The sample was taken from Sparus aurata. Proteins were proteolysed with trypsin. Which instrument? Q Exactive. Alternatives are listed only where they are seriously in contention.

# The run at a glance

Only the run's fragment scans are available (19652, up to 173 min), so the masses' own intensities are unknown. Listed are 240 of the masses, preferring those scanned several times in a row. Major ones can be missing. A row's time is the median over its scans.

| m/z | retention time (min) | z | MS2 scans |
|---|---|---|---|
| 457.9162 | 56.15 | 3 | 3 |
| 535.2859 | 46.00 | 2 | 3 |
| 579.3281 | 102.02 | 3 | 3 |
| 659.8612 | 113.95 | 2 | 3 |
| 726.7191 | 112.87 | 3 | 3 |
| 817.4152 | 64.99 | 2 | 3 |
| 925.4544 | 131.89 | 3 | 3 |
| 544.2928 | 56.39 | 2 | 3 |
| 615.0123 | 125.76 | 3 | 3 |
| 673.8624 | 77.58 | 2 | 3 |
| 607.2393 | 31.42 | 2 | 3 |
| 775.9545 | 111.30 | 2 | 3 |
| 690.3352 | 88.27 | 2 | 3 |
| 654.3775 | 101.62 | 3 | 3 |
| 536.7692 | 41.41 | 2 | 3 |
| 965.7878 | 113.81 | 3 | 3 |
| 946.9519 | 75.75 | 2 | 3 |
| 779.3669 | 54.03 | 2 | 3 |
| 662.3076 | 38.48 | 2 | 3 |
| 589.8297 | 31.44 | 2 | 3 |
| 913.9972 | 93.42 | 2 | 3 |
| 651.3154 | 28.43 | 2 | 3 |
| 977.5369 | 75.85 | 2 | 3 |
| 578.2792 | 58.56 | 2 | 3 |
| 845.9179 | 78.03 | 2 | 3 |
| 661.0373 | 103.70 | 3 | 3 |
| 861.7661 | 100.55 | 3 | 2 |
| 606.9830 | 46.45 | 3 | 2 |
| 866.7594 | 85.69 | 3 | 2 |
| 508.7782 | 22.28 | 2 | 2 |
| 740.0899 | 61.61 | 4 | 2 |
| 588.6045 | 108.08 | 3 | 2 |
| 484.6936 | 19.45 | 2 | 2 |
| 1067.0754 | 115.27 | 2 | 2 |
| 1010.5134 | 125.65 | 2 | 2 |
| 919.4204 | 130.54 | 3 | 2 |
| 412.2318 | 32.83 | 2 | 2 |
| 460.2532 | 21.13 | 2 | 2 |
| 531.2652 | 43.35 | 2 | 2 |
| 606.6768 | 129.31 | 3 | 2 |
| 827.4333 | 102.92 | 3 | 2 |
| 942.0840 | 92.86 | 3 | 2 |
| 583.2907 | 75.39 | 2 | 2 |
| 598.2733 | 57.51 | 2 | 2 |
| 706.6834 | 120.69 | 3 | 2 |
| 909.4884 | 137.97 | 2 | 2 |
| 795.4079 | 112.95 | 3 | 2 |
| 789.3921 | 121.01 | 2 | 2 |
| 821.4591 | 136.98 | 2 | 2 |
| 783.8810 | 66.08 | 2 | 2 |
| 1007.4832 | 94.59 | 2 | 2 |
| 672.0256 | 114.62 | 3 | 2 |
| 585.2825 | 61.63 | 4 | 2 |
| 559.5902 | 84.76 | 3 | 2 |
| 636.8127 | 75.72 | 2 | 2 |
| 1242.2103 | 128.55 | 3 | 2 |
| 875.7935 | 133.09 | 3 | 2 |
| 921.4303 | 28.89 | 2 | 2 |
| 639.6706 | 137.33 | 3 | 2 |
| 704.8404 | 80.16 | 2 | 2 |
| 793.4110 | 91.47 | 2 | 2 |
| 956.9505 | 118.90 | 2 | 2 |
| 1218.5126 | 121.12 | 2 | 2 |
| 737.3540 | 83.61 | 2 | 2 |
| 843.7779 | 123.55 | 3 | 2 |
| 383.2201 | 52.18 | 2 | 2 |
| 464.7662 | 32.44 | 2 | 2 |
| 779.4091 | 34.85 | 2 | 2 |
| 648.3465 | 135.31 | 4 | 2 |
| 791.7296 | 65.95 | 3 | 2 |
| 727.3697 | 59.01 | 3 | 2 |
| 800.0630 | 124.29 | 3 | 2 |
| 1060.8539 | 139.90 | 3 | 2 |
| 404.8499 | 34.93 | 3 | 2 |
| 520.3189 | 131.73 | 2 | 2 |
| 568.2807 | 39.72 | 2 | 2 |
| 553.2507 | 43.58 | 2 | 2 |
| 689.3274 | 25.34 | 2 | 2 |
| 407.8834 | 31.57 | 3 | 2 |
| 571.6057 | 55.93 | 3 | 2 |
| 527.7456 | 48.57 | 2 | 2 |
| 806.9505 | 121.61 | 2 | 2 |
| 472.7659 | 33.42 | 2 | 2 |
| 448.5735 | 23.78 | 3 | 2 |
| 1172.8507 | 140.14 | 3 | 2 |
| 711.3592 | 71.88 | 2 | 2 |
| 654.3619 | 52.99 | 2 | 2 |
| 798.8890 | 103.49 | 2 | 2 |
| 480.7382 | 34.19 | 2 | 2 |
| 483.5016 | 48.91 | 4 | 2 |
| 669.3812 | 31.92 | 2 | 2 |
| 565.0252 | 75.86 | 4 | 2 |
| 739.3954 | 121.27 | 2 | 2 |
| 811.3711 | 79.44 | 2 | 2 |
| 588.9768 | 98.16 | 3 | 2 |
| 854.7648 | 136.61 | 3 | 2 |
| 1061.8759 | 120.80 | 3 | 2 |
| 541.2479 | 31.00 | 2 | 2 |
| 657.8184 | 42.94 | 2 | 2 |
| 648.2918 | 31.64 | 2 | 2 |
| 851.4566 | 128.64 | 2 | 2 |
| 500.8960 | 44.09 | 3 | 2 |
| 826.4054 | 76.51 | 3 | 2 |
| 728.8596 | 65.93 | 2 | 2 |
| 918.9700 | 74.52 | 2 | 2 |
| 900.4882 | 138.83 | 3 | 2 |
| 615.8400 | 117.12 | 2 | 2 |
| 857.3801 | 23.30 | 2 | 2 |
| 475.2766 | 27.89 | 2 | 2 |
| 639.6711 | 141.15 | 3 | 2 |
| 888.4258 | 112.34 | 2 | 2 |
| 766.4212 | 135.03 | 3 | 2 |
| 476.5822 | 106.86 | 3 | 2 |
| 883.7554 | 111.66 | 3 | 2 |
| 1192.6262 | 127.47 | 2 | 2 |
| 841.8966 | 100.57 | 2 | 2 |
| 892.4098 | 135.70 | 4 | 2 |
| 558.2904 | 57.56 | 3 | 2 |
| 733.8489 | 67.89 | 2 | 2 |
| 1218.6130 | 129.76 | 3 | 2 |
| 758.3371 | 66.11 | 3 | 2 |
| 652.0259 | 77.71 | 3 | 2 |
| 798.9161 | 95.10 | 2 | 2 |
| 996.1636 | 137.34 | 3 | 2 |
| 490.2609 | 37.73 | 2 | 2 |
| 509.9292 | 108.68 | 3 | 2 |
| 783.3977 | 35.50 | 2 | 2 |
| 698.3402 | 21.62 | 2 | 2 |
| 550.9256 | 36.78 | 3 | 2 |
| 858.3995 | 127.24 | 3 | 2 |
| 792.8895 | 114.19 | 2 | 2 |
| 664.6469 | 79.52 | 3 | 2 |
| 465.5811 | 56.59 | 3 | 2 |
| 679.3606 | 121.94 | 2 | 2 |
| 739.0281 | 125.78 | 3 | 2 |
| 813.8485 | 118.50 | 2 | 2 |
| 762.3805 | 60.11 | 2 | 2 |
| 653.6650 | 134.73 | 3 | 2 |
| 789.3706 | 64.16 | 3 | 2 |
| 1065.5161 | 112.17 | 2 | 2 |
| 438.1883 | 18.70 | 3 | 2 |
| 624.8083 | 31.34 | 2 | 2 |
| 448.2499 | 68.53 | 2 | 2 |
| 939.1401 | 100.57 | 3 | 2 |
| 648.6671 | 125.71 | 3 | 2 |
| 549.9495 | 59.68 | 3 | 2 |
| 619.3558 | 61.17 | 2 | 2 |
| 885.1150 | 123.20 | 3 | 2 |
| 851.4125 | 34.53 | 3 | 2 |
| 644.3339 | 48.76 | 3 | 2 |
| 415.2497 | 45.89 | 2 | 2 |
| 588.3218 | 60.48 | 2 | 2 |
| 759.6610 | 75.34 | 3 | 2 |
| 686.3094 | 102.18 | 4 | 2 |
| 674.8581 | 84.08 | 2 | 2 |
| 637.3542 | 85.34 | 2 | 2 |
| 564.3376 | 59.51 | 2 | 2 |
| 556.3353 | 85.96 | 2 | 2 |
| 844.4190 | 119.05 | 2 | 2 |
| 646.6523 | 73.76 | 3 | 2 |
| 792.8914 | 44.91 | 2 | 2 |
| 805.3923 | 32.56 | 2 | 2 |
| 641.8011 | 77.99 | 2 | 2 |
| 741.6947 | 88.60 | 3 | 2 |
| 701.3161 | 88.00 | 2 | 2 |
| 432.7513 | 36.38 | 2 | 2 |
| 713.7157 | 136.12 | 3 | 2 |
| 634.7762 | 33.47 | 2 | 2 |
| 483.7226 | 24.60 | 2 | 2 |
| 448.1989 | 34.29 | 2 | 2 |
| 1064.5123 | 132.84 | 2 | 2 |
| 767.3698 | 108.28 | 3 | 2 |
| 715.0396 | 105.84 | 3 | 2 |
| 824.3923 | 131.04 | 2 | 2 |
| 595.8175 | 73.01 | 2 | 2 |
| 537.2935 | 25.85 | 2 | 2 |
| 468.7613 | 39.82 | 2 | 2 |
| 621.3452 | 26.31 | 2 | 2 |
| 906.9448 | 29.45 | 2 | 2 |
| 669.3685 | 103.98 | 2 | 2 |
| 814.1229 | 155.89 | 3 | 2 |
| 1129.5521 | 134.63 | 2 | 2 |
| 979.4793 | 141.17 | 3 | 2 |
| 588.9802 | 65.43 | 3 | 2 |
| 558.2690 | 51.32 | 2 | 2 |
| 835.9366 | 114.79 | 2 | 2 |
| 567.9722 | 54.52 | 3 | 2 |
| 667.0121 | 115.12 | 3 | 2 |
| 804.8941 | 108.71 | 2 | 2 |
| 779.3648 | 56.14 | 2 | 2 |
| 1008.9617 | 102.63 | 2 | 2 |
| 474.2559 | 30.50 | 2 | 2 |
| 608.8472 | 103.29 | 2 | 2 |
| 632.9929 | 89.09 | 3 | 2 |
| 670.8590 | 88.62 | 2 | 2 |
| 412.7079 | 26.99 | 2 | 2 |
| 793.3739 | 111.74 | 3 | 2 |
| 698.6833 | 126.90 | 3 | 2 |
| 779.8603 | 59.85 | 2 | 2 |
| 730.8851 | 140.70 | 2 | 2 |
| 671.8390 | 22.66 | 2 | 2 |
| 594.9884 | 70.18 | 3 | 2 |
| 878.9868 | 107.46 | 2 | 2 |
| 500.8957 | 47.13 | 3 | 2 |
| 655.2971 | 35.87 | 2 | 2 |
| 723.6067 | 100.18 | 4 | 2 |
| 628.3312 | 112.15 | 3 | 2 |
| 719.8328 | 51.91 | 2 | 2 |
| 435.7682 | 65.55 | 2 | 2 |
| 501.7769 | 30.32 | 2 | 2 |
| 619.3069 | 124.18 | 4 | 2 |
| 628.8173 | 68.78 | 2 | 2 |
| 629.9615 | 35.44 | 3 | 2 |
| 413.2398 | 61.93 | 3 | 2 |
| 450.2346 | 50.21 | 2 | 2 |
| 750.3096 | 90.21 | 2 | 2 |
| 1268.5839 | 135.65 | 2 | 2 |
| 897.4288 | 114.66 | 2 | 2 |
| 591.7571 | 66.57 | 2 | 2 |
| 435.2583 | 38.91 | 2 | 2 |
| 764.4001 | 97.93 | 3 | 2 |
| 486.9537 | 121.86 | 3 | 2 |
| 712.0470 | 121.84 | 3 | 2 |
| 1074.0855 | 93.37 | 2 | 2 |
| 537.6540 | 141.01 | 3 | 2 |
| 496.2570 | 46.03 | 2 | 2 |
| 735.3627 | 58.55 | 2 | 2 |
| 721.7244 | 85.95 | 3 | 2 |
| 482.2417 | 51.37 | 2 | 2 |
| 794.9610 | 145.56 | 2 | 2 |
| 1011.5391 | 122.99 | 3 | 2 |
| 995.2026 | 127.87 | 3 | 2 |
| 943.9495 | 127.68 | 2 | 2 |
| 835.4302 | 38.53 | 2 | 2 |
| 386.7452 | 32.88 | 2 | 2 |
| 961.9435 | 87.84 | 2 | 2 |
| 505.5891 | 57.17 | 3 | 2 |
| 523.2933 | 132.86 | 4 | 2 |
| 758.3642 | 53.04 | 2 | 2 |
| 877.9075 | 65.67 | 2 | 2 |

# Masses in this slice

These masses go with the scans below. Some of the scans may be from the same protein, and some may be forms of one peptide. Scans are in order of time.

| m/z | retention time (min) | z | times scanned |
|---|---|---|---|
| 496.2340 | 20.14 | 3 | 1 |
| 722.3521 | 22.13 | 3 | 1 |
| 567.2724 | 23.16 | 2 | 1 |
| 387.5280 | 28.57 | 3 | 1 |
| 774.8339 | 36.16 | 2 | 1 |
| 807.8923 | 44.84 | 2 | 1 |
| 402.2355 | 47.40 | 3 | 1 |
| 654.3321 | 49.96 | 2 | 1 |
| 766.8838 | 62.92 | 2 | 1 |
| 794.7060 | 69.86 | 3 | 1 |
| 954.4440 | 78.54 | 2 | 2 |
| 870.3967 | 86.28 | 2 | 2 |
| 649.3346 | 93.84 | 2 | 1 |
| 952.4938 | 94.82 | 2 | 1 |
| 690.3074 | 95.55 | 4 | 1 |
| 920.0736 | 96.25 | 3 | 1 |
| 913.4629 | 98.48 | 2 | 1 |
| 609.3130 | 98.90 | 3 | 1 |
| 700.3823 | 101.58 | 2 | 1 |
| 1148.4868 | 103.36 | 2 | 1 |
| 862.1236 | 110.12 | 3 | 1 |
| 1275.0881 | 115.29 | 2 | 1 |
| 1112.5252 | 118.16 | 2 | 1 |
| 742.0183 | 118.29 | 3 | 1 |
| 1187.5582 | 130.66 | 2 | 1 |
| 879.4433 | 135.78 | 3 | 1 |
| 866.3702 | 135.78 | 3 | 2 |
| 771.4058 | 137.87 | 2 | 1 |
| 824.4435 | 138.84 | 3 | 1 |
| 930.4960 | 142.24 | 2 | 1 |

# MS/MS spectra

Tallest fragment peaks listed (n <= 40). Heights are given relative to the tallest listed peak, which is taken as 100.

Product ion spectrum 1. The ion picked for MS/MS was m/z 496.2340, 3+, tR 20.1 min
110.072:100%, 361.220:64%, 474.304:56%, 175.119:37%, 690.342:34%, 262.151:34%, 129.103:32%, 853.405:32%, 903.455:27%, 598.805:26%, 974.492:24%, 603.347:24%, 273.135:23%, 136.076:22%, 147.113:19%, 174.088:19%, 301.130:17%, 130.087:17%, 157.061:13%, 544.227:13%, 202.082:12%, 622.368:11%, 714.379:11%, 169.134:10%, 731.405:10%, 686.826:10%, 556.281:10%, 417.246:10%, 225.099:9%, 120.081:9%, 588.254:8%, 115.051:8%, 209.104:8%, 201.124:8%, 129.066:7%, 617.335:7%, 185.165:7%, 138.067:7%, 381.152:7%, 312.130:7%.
Assignments: y(1) 175.119, y(2) 262.151, y(3) 361.220, y(4) 474.304, y(5) 603.347, y(6) 731.405, y(8) 903.455, y(9) 974.492, y(10)++ 556.281, y(13)++ 686.826, b(2) 202.082, y(6)-NH3 714.379, b(7)-H2O++ 312.130, a(2) 174.088, internal-AG 129.066, internal-HA 209.104, internal-SH 225.099, internal-HAGD 381.152, immonium H 110.072
Proposed peptides:
#1 NSSSHAGDQELVSR - 0.99

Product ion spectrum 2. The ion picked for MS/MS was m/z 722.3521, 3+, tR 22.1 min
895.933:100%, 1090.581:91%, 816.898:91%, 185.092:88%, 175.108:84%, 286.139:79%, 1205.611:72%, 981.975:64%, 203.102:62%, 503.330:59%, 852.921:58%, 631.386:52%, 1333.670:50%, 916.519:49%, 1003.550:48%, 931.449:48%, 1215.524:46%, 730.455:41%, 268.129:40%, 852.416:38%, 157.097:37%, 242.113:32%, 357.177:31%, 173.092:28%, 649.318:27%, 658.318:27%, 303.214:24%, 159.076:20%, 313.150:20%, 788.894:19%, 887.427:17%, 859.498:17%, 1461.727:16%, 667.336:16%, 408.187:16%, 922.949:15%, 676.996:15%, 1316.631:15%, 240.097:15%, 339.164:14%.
Assignments: y(2) 303.214, y(4) 503.330, y(5) 631.386, y(6) 730.455, y(7) 859.498, y(8) 916.519, y(9) 1003.550, y(10) 1090.581, y(11) 1205.611, y(12) 1333.670, y(12)++ 667.336, y(13) 1461.727, y(15)++ 816.898, y(16)++ 852.416, y(17)++ 895.933, y(18)++ 931.449, y(19)++ 981.975, b(2) 203.102, y(12)-NH3 1316.631, y(17)-NH3++ 887.427, b(2)-H2O 185.092, b(3)-H2O 286.139, b(4)-H2O 357.177, a(2) 175.108, internal-AS 159.076, internal-TA 173.092, y(16)++ iso1 852.921
Proposed peptides:
#1 TTTASAGNQQDSSGEVQSLRK - 0.99

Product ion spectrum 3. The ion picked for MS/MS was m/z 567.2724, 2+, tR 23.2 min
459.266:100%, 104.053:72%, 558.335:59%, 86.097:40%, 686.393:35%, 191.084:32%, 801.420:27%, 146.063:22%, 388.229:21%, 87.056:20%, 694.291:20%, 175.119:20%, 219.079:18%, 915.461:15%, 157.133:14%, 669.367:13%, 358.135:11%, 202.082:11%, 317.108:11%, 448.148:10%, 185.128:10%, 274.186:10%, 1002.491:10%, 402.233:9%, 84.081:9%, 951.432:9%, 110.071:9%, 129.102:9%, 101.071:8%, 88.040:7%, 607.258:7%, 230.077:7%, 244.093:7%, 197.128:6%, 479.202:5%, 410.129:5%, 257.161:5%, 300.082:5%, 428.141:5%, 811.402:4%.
Assignments: y(1) 175.119, y(2) 274.186, y(3) 388.229, y(4) 459.266, y(5) 558.335, y(6) 686.393, y(7) 801.420, y(8) 915.461, y(9) 1002.491, b(2) 219.079, b(4) 448.148, y(2)-NH3 257.161, y(6)-NH3 669.367, a(2) 191.084, internal-SN 202.082, internal-ND 230.077, internal-DQ 244.093, internal-SND 317.108, internal-NDQ 358.135, immonium N 87.056, immonium D 88.040, immonium Q 101.071, immonium M 104.053
Proposed peptides:
#1 MSNDQVANVR - 0.99

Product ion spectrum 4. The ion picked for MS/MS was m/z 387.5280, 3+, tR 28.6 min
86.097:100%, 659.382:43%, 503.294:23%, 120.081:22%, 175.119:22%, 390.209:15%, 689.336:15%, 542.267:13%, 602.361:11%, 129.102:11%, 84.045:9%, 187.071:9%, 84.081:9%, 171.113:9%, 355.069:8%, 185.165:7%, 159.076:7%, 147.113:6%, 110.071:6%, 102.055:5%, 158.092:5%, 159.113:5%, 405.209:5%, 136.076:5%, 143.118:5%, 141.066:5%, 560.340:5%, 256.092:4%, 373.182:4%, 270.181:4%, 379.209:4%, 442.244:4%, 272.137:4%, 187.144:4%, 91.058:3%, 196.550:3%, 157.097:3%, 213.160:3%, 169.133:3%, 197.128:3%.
Assignments: y(1) 175.119, y(3) 405.209, y(4) 542.267, y(5) 689.336, b(2) 157.097, y(1)-NH3 158.092, a(2) 129.102, immonium E-H2O 84.045, immonium E 102.055, immonium H 110.071, immonium F 120.081
Proposed peptides:
#1 VGESVFHTER - 0.99

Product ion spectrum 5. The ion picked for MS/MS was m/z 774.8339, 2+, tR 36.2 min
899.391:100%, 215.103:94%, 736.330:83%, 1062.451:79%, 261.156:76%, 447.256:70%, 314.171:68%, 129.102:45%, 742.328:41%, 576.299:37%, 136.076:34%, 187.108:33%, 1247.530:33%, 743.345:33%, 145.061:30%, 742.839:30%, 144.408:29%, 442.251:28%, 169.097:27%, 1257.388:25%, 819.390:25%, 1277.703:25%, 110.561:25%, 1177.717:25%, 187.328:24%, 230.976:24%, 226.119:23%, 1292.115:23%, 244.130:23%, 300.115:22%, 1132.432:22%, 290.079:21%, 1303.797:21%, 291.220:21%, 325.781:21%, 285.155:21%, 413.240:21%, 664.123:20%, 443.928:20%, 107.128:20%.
Assignments: y(2) 261.156, y(4) 447.256, y(5) 576.299, y(6) 736.330, y(7) 899.391, y(8) 1062.451, y(10) 1247.530, b(2) 215.103, y(1)-H2O 129.102, y(2)-NH3 244.130, a(2) 187.108, internal-SG 145.061, internal-C(+57.02)E 290.079, immonium Y 136.076
Proposed peptides:
#1 VDSGQYYC(+57.02)ESVNK - 0.99

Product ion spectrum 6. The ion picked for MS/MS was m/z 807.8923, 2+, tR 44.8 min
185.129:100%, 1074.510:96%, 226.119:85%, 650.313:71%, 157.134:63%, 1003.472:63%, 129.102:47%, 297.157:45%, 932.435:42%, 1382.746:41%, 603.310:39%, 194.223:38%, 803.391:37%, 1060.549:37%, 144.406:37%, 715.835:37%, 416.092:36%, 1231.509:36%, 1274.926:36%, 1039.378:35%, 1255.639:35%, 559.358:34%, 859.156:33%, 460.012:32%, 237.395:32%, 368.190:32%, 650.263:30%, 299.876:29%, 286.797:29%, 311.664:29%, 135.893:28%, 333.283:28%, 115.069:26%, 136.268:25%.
Assignments: y(7) 603.310, y(9) 803.391, y(10) 932.435, y(11) 1003.472, y(12) 1074.510, y(14)++ 650.313, y(15)++ 715.835, b(2) 185.129, y(1)-H2O 129.102, a(2) 157.134, internal-PQA 297.157
Proposed peptides:
#1 AIMPQAAEEASGPSGAK - 0.90

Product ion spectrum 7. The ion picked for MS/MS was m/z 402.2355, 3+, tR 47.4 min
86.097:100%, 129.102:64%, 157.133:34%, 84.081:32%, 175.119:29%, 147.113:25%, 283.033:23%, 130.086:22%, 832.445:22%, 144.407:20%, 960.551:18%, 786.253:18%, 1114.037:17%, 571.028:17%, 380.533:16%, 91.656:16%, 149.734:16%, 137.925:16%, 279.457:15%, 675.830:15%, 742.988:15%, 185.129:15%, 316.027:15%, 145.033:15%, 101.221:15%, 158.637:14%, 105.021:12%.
Assignments: no assignments
Proposed peptides: unassigned

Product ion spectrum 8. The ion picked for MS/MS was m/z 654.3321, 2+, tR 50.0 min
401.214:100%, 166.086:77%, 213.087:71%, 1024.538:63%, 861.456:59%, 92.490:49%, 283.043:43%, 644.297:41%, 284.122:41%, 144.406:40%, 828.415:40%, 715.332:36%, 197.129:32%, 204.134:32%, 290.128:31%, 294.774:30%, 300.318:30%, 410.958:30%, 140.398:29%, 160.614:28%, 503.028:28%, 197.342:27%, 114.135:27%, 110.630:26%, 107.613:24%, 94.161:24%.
Assignments: y(3) 401.214, y(6) 644.297, y(7) 715.332, y(8) 828.415, y(10) 1024.538, b(2) 213.087, b(3) 284.122
Proposed peptides:
#1 PDAPVLAAGDPER - 0.99

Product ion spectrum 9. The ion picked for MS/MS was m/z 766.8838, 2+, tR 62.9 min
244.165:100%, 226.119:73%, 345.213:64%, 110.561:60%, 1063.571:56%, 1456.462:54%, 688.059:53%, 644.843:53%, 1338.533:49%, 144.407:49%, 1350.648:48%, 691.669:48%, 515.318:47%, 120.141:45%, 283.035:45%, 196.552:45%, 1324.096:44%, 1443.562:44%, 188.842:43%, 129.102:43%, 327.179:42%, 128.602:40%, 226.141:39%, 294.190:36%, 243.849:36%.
Assignments: y(2) 244.165, y(3) 345.213, y(5) 515.318, y(10) 1063.571, y(12)++ 644.843, y(1)-H2O 129.102
Proposed peptides:
#1 EDPQNGTYIGLTPK - 0.90

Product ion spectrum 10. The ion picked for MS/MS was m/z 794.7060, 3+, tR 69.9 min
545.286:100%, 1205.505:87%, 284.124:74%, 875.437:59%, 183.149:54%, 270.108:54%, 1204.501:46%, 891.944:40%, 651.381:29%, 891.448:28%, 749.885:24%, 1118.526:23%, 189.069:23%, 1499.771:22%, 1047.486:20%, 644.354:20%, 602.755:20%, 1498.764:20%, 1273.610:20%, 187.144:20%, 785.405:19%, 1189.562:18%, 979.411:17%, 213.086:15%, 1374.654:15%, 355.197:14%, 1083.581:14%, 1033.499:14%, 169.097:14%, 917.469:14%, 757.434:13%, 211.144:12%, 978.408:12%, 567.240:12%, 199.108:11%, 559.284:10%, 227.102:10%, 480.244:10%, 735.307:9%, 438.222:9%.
Assignments: y(7) 875.437, y(7)++ 438.222, y(9) 1047.486, y(10) 1118.526, y(11) 1189.562, y(14) 1498.764, y(14)++ 749.885, y(15)++ 785.405, y(17)++ 891.448, b(2) 189.069, internal-PAD 284.124, internal-PADPDA 567.240, y(17)++ iso1 891.944, y(14) iso1 1499.771
Proposed peptides:
#1 GMEPADPDAPVLAAGDPERTNMK - 0.90
Probably co-isolated: GDPIPEGWGC(+57.02)DAQGK, 2+, precursor 793.85. Ions: b(3) 270.108, b(5) 480.244, y(7) 735.307, y(9) 978.408, y(11) 1204.501

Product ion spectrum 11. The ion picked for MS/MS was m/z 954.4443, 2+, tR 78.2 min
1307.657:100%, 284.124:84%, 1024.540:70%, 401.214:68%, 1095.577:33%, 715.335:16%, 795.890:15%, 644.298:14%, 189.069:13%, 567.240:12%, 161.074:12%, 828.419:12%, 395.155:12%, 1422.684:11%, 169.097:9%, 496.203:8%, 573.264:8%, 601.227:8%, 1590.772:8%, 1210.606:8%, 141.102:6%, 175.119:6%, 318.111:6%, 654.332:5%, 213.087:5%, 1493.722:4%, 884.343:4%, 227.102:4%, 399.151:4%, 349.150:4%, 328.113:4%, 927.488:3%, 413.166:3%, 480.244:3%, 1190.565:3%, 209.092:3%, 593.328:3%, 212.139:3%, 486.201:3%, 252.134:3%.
Compared with scan 10, this peptide measures about 474.22 Da lighter. Recurring here: that scan's b(2). Moved by the same mass: scan 10's y(7) to 401.214 (y(3) here), y(9) to 573.264 (y(5) here), y(10) to 644.298 (y(6) here), y(11) to 715.335 (y(7) here), y(14) to 1024.540 (y(10) here).
Assignments: y(1) 175.119, y(3) 401.214, y(5) 573.264, y(6) 644.298, y(7) 715.335, y(8) 828.419, y(9) 927.488, y(10) 1024.540, y(11) 1095.577, y(12) 1210.606, y(13) 1307.657, y(13)++ 654.332, y(14) 1422.684, y(15) 1493.722, y(16) 1590.772, y(16)++ 795.890, b(2) 189.069, b(3) 318.111, b(5) 486.201, b(6) 601.227, b(9) 884.343, a(2) 161.074, internal-PA-CO 141.102, internal-PA 169.097, internal-EP-H2O 209.092, internal-DP 213.087, internal-EP 227.102, internal-PAD 284.124, internal-DPD 328.113, internal-ADPD 399.151, internal-EPAD 413.166, internal-PDAPV 480.244, internal-PADPD 496.203, internal-PADPDA 567.240, internal-PDAPVL 593.328
Proposed peptides:
#1 GMEPADPDAPVLAAGDPER - 0.99

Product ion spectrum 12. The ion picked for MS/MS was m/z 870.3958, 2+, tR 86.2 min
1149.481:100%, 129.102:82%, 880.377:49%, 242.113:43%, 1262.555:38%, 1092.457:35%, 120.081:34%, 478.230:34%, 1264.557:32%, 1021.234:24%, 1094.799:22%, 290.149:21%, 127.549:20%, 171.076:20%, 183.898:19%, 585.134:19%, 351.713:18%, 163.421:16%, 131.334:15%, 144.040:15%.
Assignments: y(7) 880.377, y(9) 1092.457, y(10) 1149.481, y(11) 1262.555, b(5) 478.230, b(2)-H2O 171.076, b(3)-H2O 242.113, internal-AFA 290.149, immonium F 120.081
Proposed peptides:
#1 STAFAIGPDGLC(+57.02)C(+57.02)QSR - 0.90

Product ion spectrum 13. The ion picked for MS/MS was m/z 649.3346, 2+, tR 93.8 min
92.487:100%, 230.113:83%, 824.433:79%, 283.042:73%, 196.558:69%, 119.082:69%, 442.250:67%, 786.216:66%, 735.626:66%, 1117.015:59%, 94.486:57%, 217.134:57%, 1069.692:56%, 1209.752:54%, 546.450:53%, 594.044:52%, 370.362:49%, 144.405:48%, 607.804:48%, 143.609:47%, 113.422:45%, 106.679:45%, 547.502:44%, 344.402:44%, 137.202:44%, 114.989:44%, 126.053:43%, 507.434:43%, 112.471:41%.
Assignments: y(7) 824.433, b(2) 230.113
Proposed peptides:
#1 TQPFFASC(+57.02)VLK - 0.60

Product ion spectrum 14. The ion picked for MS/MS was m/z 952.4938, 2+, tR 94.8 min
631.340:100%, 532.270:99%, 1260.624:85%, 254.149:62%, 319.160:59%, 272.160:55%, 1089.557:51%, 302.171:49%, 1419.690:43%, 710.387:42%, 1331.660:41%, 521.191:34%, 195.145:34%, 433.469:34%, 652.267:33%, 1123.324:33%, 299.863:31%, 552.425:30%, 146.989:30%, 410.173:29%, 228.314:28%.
Assignments: y(3) 319.160, y(5) 532.270, y(6) 631.340, y(10) 1089.557, y(12) 1260.624, y(13) 1331.660, b(3) 272.160, b(3)-H2O 254.149, internal-SLT 302.171
Proposed peptides:
#1 IASLTSAGNEVMVVNVGDK - 0.90

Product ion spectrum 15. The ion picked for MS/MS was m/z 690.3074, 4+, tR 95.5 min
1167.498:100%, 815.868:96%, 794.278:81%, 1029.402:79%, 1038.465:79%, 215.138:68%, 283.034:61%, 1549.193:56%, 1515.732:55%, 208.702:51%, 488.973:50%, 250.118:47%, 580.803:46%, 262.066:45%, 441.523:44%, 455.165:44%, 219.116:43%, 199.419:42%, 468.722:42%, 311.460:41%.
Assignments: y(8) 1029.402, b(7) 794.278, b(10) 1167.498, b(14)++ 815.868
Proposed peptides:
#1 KC(+57.02)DEM(+15.99)GGIPYHINVVNYMNEC(+57.02)AK - 0.60

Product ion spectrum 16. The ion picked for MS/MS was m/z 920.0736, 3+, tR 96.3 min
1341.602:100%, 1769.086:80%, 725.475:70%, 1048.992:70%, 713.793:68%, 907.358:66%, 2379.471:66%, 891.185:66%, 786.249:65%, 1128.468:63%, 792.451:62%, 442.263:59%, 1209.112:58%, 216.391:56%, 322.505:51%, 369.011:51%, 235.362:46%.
Assignments: y(9) 1128.468, y(11) 1341.602, b(8) 907.358
Proposed peptides:
#1 KC(+57.02)DEM(+15.99)GGIPYHINVVNYMNEC(+57.02)AK - 0.60

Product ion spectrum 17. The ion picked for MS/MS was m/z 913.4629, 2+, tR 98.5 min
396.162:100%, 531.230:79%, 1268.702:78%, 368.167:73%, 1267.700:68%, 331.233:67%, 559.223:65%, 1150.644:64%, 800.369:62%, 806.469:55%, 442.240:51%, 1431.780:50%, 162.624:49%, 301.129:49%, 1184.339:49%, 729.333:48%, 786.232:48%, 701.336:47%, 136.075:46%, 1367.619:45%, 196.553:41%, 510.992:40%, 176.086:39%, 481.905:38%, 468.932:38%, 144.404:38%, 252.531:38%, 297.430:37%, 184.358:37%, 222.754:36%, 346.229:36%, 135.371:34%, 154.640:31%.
Assignments: y(3) 331.233, y(7) 806.469, y(12) 1267.700, b(4) 396.162, b(5) 559.223, b(7) 729.333, b(8) 800.369, b(13) 1367.619, a(4) 368.167, a(5) 531.230, a(7) 701.336, immonium Y 136.075, y(12) iso1 1268.702
Proposed peptides:
#1 GSNHYGIAGYYALQALK - 0.90

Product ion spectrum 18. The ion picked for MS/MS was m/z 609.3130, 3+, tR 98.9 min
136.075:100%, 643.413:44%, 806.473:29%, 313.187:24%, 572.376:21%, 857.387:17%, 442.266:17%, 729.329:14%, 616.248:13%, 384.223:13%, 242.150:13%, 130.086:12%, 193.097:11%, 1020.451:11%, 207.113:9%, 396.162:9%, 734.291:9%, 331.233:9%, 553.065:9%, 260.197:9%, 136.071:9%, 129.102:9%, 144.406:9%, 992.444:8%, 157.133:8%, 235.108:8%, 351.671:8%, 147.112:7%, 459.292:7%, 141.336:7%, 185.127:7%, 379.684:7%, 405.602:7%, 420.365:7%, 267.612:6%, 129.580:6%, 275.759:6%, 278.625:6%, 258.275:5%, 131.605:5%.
The same neutral mass as scan 17, in a different charge state and at about the same time. Recurring here: that scan's b(4), b(7), y(3) and y(7).
Assignments: y(1) 147.112, y(2) 260.197, y(3) 331.233, y(4) 459.292, y(5) 572.376, y(6) 643.413, y(7) 806.473, b(4) 396.162, b(6) 616.248, b(7) 729.329, b(9) 857.387, b(10) 1020.451, y(1)-H2O 129.102, y(1)-NH3 130.086, y(4)-NH3 442.266, internal-IA-CO 157.133, internal-IA 185.127, internal-YA-CO 207.113, internal-YA 235.108, internal-LQ 242.150, internal-ALQ 313.187, internal-ALQA 384.223, immonium Y 136.075
Proposed peptides:
#1 GSNHYGIAGYYALQALK - 0.99

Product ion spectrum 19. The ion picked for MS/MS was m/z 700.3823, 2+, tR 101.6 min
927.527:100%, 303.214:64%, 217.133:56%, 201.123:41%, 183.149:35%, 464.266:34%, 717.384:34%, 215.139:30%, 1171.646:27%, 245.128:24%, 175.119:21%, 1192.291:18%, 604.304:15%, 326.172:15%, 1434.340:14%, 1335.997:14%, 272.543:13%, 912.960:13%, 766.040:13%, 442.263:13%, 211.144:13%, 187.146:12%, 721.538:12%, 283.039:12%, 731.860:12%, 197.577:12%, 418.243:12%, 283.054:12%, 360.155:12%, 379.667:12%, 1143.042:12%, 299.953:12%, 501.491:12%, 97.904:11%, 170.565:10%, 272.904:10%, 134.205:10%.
Assignments: y(1) 175.119, y(2) 303.214, y(3) 418.243, y(5) 604.304, y(6) 717.384, y(8) 927.527, y(8)++ 464.266, y(10) 1171.646, b(3) 326.172, a(2) 201.123, internal-LP-CO 183.149, internal-LP 211.144, internal-PF-CO 217.133, internal-PF 245.128
Proposed peptides:
#1 DLPFPIIADDKR - 0.99

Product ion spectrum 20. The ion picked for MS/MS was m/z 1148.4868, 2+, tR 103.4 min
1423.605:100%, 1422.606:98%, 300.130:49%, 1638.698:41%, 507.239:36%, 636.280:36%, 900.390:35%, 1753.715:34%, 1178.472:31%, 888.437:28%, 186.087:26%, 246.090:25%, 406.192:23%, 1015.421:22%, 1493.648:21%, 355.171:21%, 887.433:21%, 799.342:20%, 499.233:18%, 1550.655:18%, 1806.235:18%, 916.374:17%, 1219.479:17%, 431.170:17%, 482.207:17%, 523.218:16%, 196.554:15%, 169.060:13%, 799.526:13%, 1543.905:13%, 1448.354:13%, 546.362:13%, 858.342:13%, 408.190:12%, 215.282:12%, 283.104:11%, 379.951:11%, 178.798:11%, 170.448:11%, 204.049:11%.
Assignments: y(4) 406.192, y(5) 507.239, y(6) 636.280, y(7) 799.342, y(8) 900.390, y(9) 1015.421, y(10) 1178.472, y(12) 1422.606, y(13) 1493.648, y(14) 1550.655, b(2) 186.087, b(3) 300.130, b(4) 431.170, b(2)-NH3 169.060, b(3)-NH3 283.104, internal-NM 246.090, internal-PFY 408.190, internal-PFYD 523.218, y(12) iso1 1423.605
Proposed peptides:
#1 GQNMLDSGAPFYDTYETSDGK - 0.99

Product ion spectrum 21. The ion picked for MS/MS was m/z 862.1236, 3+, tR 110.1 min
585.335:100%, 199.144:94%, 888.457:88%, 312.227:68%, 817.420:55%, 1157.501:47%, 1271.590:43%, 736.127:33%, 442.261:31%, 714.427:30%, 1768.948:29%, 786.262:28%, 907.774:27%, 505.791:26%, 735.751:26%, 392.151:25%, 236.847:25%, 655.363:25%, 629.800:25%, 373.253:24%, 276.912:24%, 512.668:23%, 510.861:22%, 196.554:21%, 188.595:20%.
Assignments: no assignments
Proposed peptides: unassigned

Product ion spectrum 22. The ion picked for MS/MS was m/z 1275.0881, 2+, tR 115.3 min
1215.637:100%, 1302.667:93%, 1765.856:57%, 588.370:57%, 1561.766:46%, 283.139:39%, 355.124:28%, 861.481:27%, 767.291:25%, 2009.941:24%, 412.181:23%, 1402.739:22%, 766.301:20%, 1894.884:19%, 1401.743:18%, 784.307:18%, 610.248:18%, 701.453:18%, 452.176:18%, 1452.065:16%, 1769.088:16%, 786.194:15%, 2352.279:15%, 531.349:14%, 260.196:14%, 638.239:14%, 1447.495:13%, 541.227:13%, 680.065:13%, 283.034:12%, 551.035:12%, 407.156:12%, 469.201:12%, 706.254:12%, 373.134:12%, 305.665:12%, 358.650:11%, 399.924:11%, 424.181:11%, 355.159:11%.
Assignments: y(2) 260.196, y(5) 531.349, y(6) 588.370, y(7) 701.453, y(8) 861.481, y(11) 1215.637, y(12) 1302.667, y(13) 1401.743, y(14) 1561.766, y(16) 1765.856, y(17) 1894.884, b(3) 373.134, b(5) 541.227, b(7) 784.307, b(3)-H2O 355.124, b(4)-H2O 452.176, b(6)-NH3 638.239, b(7)-H2O 766.301, internal-NPA 283.139, internal-PQE 355.159, internal-ENPA 412.181, internal-PANEG 469.201, y(13) iso1 1402.739
Proposed peptides:
#1 EENPANEGFC(+57.02)VSPQEC(+57.02)LGTGLLK - 0.99

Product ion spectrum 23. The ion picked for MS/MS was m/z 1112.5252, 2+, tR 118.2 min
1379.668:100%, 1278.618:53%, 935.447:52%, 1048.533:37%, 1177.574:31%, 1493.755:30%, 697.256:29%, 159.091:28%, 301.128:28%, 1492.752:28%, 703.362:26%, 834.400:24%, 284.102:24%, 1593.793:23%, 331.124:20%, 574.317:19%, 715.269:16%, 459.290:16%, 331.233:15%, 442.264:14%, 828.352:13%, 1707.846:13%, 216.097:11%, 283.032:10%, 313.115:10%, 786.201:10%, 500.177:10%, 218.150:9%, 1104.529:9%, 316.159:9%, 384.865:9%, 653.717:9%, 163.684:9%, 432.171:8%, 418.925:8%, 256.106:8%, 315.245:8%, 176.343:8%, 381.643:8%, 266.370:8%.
Assignments: y(2) 218.150, y(3) 331.233, y(4) 459.290, y(5) 574.317, y(6) 703.362, y(7) 834.400, y(8) 935.447, y(9) 1048.533, y(10) 1177.574, y(11) 1278.618, y(12) 1379.668, y(13) 1492.752, y(14) 1593.793, y(15) 1707.846, b(2) 301.128, y(4)-NH3 442.264, b(2)-NH3 284.102, b(4)-NH3 500.177, b(6)-NH3 715.269, b(7)-NH3 828.352, internal-NT 216.097, internal-NTD-H2O 313.115, internal-NTD 331.124, internal-TDNT 432.171, immonium W 159.091, y(13) iso1 1493.755
Proposed peptides:
#1 WNTDNTLTTEITMEDQLAK - 0.99

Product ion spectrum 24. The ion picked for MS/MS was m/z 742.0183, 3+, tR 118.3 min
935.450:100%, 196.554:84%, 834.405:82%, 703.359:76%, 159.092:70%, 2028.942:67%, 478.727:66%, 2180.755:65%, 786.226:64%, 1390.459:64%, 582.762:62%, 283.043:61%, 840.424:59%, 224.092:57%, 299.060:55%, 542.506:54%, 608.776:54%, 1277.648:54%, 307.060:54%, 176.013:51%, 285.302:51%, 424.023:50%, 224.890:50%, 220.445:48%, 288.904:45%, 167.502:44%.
The same neutral mass as scan 23, in a different charge state and at about the same time. Recurring here: that scan's y(6), y(7) and y(8).
Assignments: y(6) 703.359, y(7) 834.405, y(8) 935.450, immonium W 159.092
Proposed peptides:
#1 WNTDNTLTTEITMEDQLAK - 0.60

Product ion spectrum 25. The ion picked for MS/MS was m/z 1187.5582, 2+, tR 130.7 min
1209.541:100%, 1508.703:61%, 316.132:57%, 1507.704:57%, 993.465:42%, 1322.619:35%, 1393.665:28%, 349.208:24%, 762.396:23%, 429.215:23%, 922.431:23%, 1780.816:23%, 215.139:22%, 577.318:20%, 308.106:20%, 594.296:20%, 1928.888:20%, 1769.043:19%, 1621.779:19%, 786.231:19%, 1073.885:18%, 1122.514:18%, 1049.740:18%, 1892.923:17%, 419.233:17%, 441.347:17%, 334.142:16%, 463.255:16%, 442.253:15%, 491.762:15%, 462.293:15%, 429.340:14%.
Assignments: y(3) 349.208, y(4) 462.293, y(5) 577.318, y(7) 762.396, y(8) 922.431, y(9) 993.465, y(10) 1122.514, y(11) 1209.541, y(12) 1322.619, y(13) 1393.665, y(14) 1507.704, y(16) 1780.816, b(3) 334.142, b(5) 594.296, b(3)-H2O 316.132, b(4)-H2O 429.215, internal-TL 215.139, internal-FC(+57.02) 308.106, internal-TTLF 463.255, y(14) iso1 1508.703
Proposed peptides:
#1 MTTLFC(+57.02)INALSEAC(+57.02)GQDITTK - 0.99

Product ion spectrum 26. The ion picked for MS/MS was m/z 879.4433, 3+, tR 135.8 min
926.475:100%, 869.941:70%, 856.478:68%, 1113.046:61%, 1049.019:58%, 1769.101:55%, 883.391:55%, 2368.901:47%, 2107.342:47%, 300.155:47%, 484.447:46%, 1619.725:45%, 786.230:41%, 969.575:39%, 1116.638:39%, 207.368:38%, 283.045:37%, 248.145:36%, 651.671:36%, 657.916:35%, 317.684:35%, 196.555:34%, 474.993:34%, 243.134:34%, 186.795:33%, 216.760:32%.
Assignments: y(6) 856.478, y(14)++ 869.941, y(15)++ 926.475, b(3) 300.155
Proposed peptides:
#1 GLELEAGDLPPQMSLNDWPELRR - 0.60

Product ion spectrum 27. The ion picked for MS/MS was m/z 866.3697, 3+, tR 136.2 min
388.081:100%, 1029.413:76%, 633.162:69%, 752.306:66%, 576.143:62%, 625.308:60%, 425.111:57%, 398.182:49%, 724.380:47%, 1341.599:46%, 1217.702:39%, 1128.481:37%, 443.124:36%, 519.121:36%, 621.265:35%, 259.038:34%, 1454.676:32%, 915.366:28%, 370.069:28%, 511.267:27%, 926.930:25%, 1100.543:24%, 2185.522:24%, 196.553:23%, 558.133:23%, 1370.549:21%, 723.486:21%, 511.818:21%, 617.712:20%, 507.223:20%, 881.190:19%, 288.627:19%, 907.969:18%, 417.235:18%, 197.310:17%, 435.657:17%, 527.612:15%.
Assignments: y(4) 507.223, y(5) 621.265, y(6) 752.306, y(7) 915.366, y(8) 1029.413, y(9) 1128.481, y(11) 1341.599, y(12) 1454.676, b(2) 259.038, b(3) 388.081, b(4) 519.121, b(5) 576.143, b(6) 633.162, b(12) 1370.549, b(3)-H2O 370.069, b(5)-H2O 558.133, internal-PYH 398.182, internal-IPYH 511.267, internal-PYHIN 625.308, internal-PYHINV 724.380
Proposed peptides:
#1 C(+39.99)DEMGGIPYHINVVNYMNEC(+57.02)AK - 0.75

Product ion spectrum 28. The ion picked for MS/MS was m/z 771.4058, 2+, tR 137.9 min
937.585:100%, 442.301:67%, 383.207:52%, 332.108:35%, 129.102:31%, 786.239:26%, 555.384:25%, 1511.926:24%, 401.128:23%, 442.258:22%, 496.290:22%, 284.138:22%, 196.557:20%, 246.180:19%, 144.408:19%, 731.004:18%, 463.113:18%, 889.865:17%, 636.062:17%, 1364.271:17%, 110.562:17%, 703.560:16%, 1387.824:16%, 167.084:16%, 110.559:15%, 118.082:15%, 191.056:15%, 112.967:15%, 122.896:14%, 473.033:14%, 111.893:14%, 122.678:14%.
Assignments: y(2) 246.180, y(4) 442.301, y(5) 555.384, y(8) 937.585, b(3) 332.108, y(1)-H2O 129.102, internal-PWV 383.207, internal-LPWV 496.290
Proposed peptides:
#1 TDDC(+57.02)LPWVLPVVK - 0.90

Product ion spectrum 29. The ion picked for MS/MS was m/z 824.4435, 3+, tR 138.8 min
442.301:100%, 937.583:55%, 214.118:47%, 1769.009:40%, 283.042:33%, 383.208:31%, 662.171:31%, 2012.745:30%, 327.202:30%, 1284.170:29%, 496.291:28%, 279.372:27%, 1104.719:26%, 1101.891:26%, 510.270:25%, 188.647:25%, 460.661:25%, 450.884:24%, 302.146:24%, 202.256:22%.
Assignments: y(4) 442.301, y(8) 937.583, b(2) 214.118, b(3) 327.202, internal-PWV 383.208, internal-LPWV 496.291
Proposed peptides:
#1 VNLGVGAYRTDDC(+57.02)LPWVLPVVK - 0.60

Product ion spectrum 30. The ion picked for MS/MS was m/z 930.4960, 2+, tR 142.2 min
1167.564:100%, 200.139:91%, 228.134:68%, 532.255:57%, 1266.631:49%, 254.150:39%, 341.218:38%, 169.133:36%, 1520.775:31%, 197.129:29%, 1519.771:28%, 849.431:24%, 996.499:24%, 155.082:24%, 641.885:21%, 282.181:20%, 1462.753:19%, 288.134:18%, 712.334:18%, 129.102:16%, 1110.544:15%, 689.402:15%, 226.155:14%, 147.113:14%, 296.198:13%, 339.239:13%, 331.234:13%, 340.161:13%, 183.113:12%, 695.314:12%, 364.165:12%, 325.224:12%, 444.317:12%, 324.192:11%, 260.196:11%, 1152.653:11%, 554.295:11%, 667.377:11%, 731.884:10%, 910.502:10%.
Assignments: y(1) 147.113, y(2) 260.196, y(3) 331.234, y(4) 444.317, y(6) 689.402, y(7) 849.431, y(8) 996.499, y(9) 1110.544, y(10) 1167.564, y(11) 1266.631, y(13) 1462.753, y(13)++ 731.884, y(14) 1519.771, b(2) 228.134, b(3) 341.218, y(1)-H2O 129.102, b(3)-NH3 324.192, a(2) 200.139, internal-GP 155.082, internal-PV-CO 169.133, internal-PV 197.129, internal-GPV 254.150, internal-PVV 296.198, y(14) iso1 1520.775
Proposed peptides:
#1 NLLGPVVGNFC(+57.02)MNLAIK - 0.99

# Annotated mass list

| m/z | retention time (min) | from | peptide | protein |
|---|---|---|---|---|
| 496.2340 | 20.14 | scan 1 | NSSSHAGDQELVSR | eef1da |
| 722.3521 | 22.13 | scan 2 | TTTASAGNQQDSSGEVQSLRK | coro1a |
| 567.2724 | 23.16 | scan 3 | MSNDQVANVR | PPP2R1B |
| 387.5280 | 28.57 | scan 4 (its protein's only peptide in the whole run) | VGESVFHTER | NDUFA13 (rests on one peptide) |
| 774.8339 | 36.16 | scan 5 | VDSGQYYC(+57.02)ESVNK | f11r.1 |
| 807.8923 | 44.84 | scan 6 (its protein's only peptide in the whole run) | AIMPQAAEEASGPSGAK | SPTB (rests on one peptide) |
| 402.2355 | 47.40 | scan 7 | unknown | - |
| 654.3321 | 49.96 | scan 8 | PDAPVLAAGDPER | Uncharacterized oxidoreductase YjmC-like (A0A671UD72) |
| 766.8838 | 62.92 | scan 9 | EDPQNGTYIGLTPK | Lysosome membrane protein 2-like (A0A671V3F1) |
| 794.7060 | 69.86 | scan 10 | GMEPADPDAPVLAAGDPERTNMK | Uncharacterized oxidoreductase YjmC-like (A0A671UD72) |
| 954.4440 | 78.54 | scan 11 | GMEPADPDAPVLAAGDPER | Uncharacterized oxidoreductase YjmC-like (A0A671UD72) |
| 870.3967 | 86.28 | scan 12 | STAFAIGPDGLC(+57.02)C(+57.02)QSR | DDX1 |
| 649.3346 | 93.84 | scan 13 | TQPFFASC(+57.02)VLK (uncertain) | DDX1, if the peptide is right |
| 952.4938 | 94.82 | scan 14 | IASLTSAGNEVMVVNVGDK | ATP5F1C |
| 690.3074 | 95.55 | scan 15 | KC(+57.02)DEM(+15.99)GGIPYHINVVNYMNEC(+57.02)AK (uncertain) | Uncharacterized oxidoreductase YjmC-like (A0A671UD72), if the peptide is right |
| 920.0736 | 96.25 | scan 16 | KC(+57.02)DEM(+15.99)GGIPYHINVVNYMNEC(+57.02)AK (uncertain) | Uncharacterized oxidoreductase YjmC-like (A0A671UD72), if the peptide is right |
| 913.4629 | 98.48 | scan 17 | GSNHYGIAGYYALQALK | Uncharacterized oxidoreductase YjmC-like (A0A671UD72) |
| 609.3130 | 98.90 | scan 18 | GSNHYGIAGYYALQALK | Uncharacterized oxidoreductase YjmC-like (A0A671UD72) |
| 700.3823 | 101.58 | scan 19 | DLPFPIIADDKR | prdx6 |
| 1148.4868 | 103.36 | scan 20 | GQNMLDSGAPFYDTYETSDGK | AMACR |
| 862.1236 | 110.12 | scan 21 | unknown | - |
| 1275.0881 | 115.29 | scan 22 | EENPANEGFC(+57.02)VSPQEC(+57.02)LGTGLLK | Lysosome membrane protein 2-like (A0A671V3F1) |
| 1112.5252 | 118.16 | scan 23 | WNTDNTLTTEITMEDQLAK | vdac3 |
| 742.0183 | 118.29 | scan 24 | WNTDNTLTTEITMEDQLAK (uncertain) | vdac3, if the peptide is right |
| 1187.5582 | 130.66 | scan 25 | MTTLFC(+57.02)INALSEAC(+57.02)GQDITTK | PPP2R1B |
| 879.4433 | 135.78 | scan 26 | GLELEAGDLPPQMSLNDWPELRR (uncertain) | AMACR, if the peptide is right |
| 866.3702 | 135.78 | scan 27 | C(+39.99)DEMGGIPYHINVVNYMNEC(+57.02)AK (uncertain) | Uncharacterized oxidoreductase YjmC-like (A0A671UD72), if the peptide is right |
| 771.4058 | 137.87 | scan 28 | TDDC(+57.02)LPWVLPVVK | GOT1 |
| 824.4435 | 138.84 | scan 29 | VNLGVGAYRTDDC(+57.02)LPWVLPVVK (uncertain) | GOT1, if the peptide is right |
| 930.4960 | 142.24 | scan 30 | NLLGPVVGNFC(+57.02)MNLAIK | Uncharacterized oxidoreductase YjmC-like (A0A671UD72) |

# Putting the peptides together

- Scans 3 and 25: 2 peptides of Protein phosphatase 2, regulatory subunit A, beta b (PPP2R1B, A0A671WJ40). These scans cover residues 499-519 and 528-537 of its 589 residues.
- Scans 8, 10, 11, 17, 18 and 30: 5 peptides of Uncharacterized oxidoreductase YjmC-like (LOC115587339, A0A671UD72). These scans cover residues 86-102, 116-132 and 301-323 of its 362 residues. Scans 15, 16 and 27 may belong here too.
- Scans 9 and 22: 2 peptides of Lysosome membrane protein 2-like (LOC115592573, A0A671V3F1). These scans cover residues 308-330 and 501-514 of its 519 residues.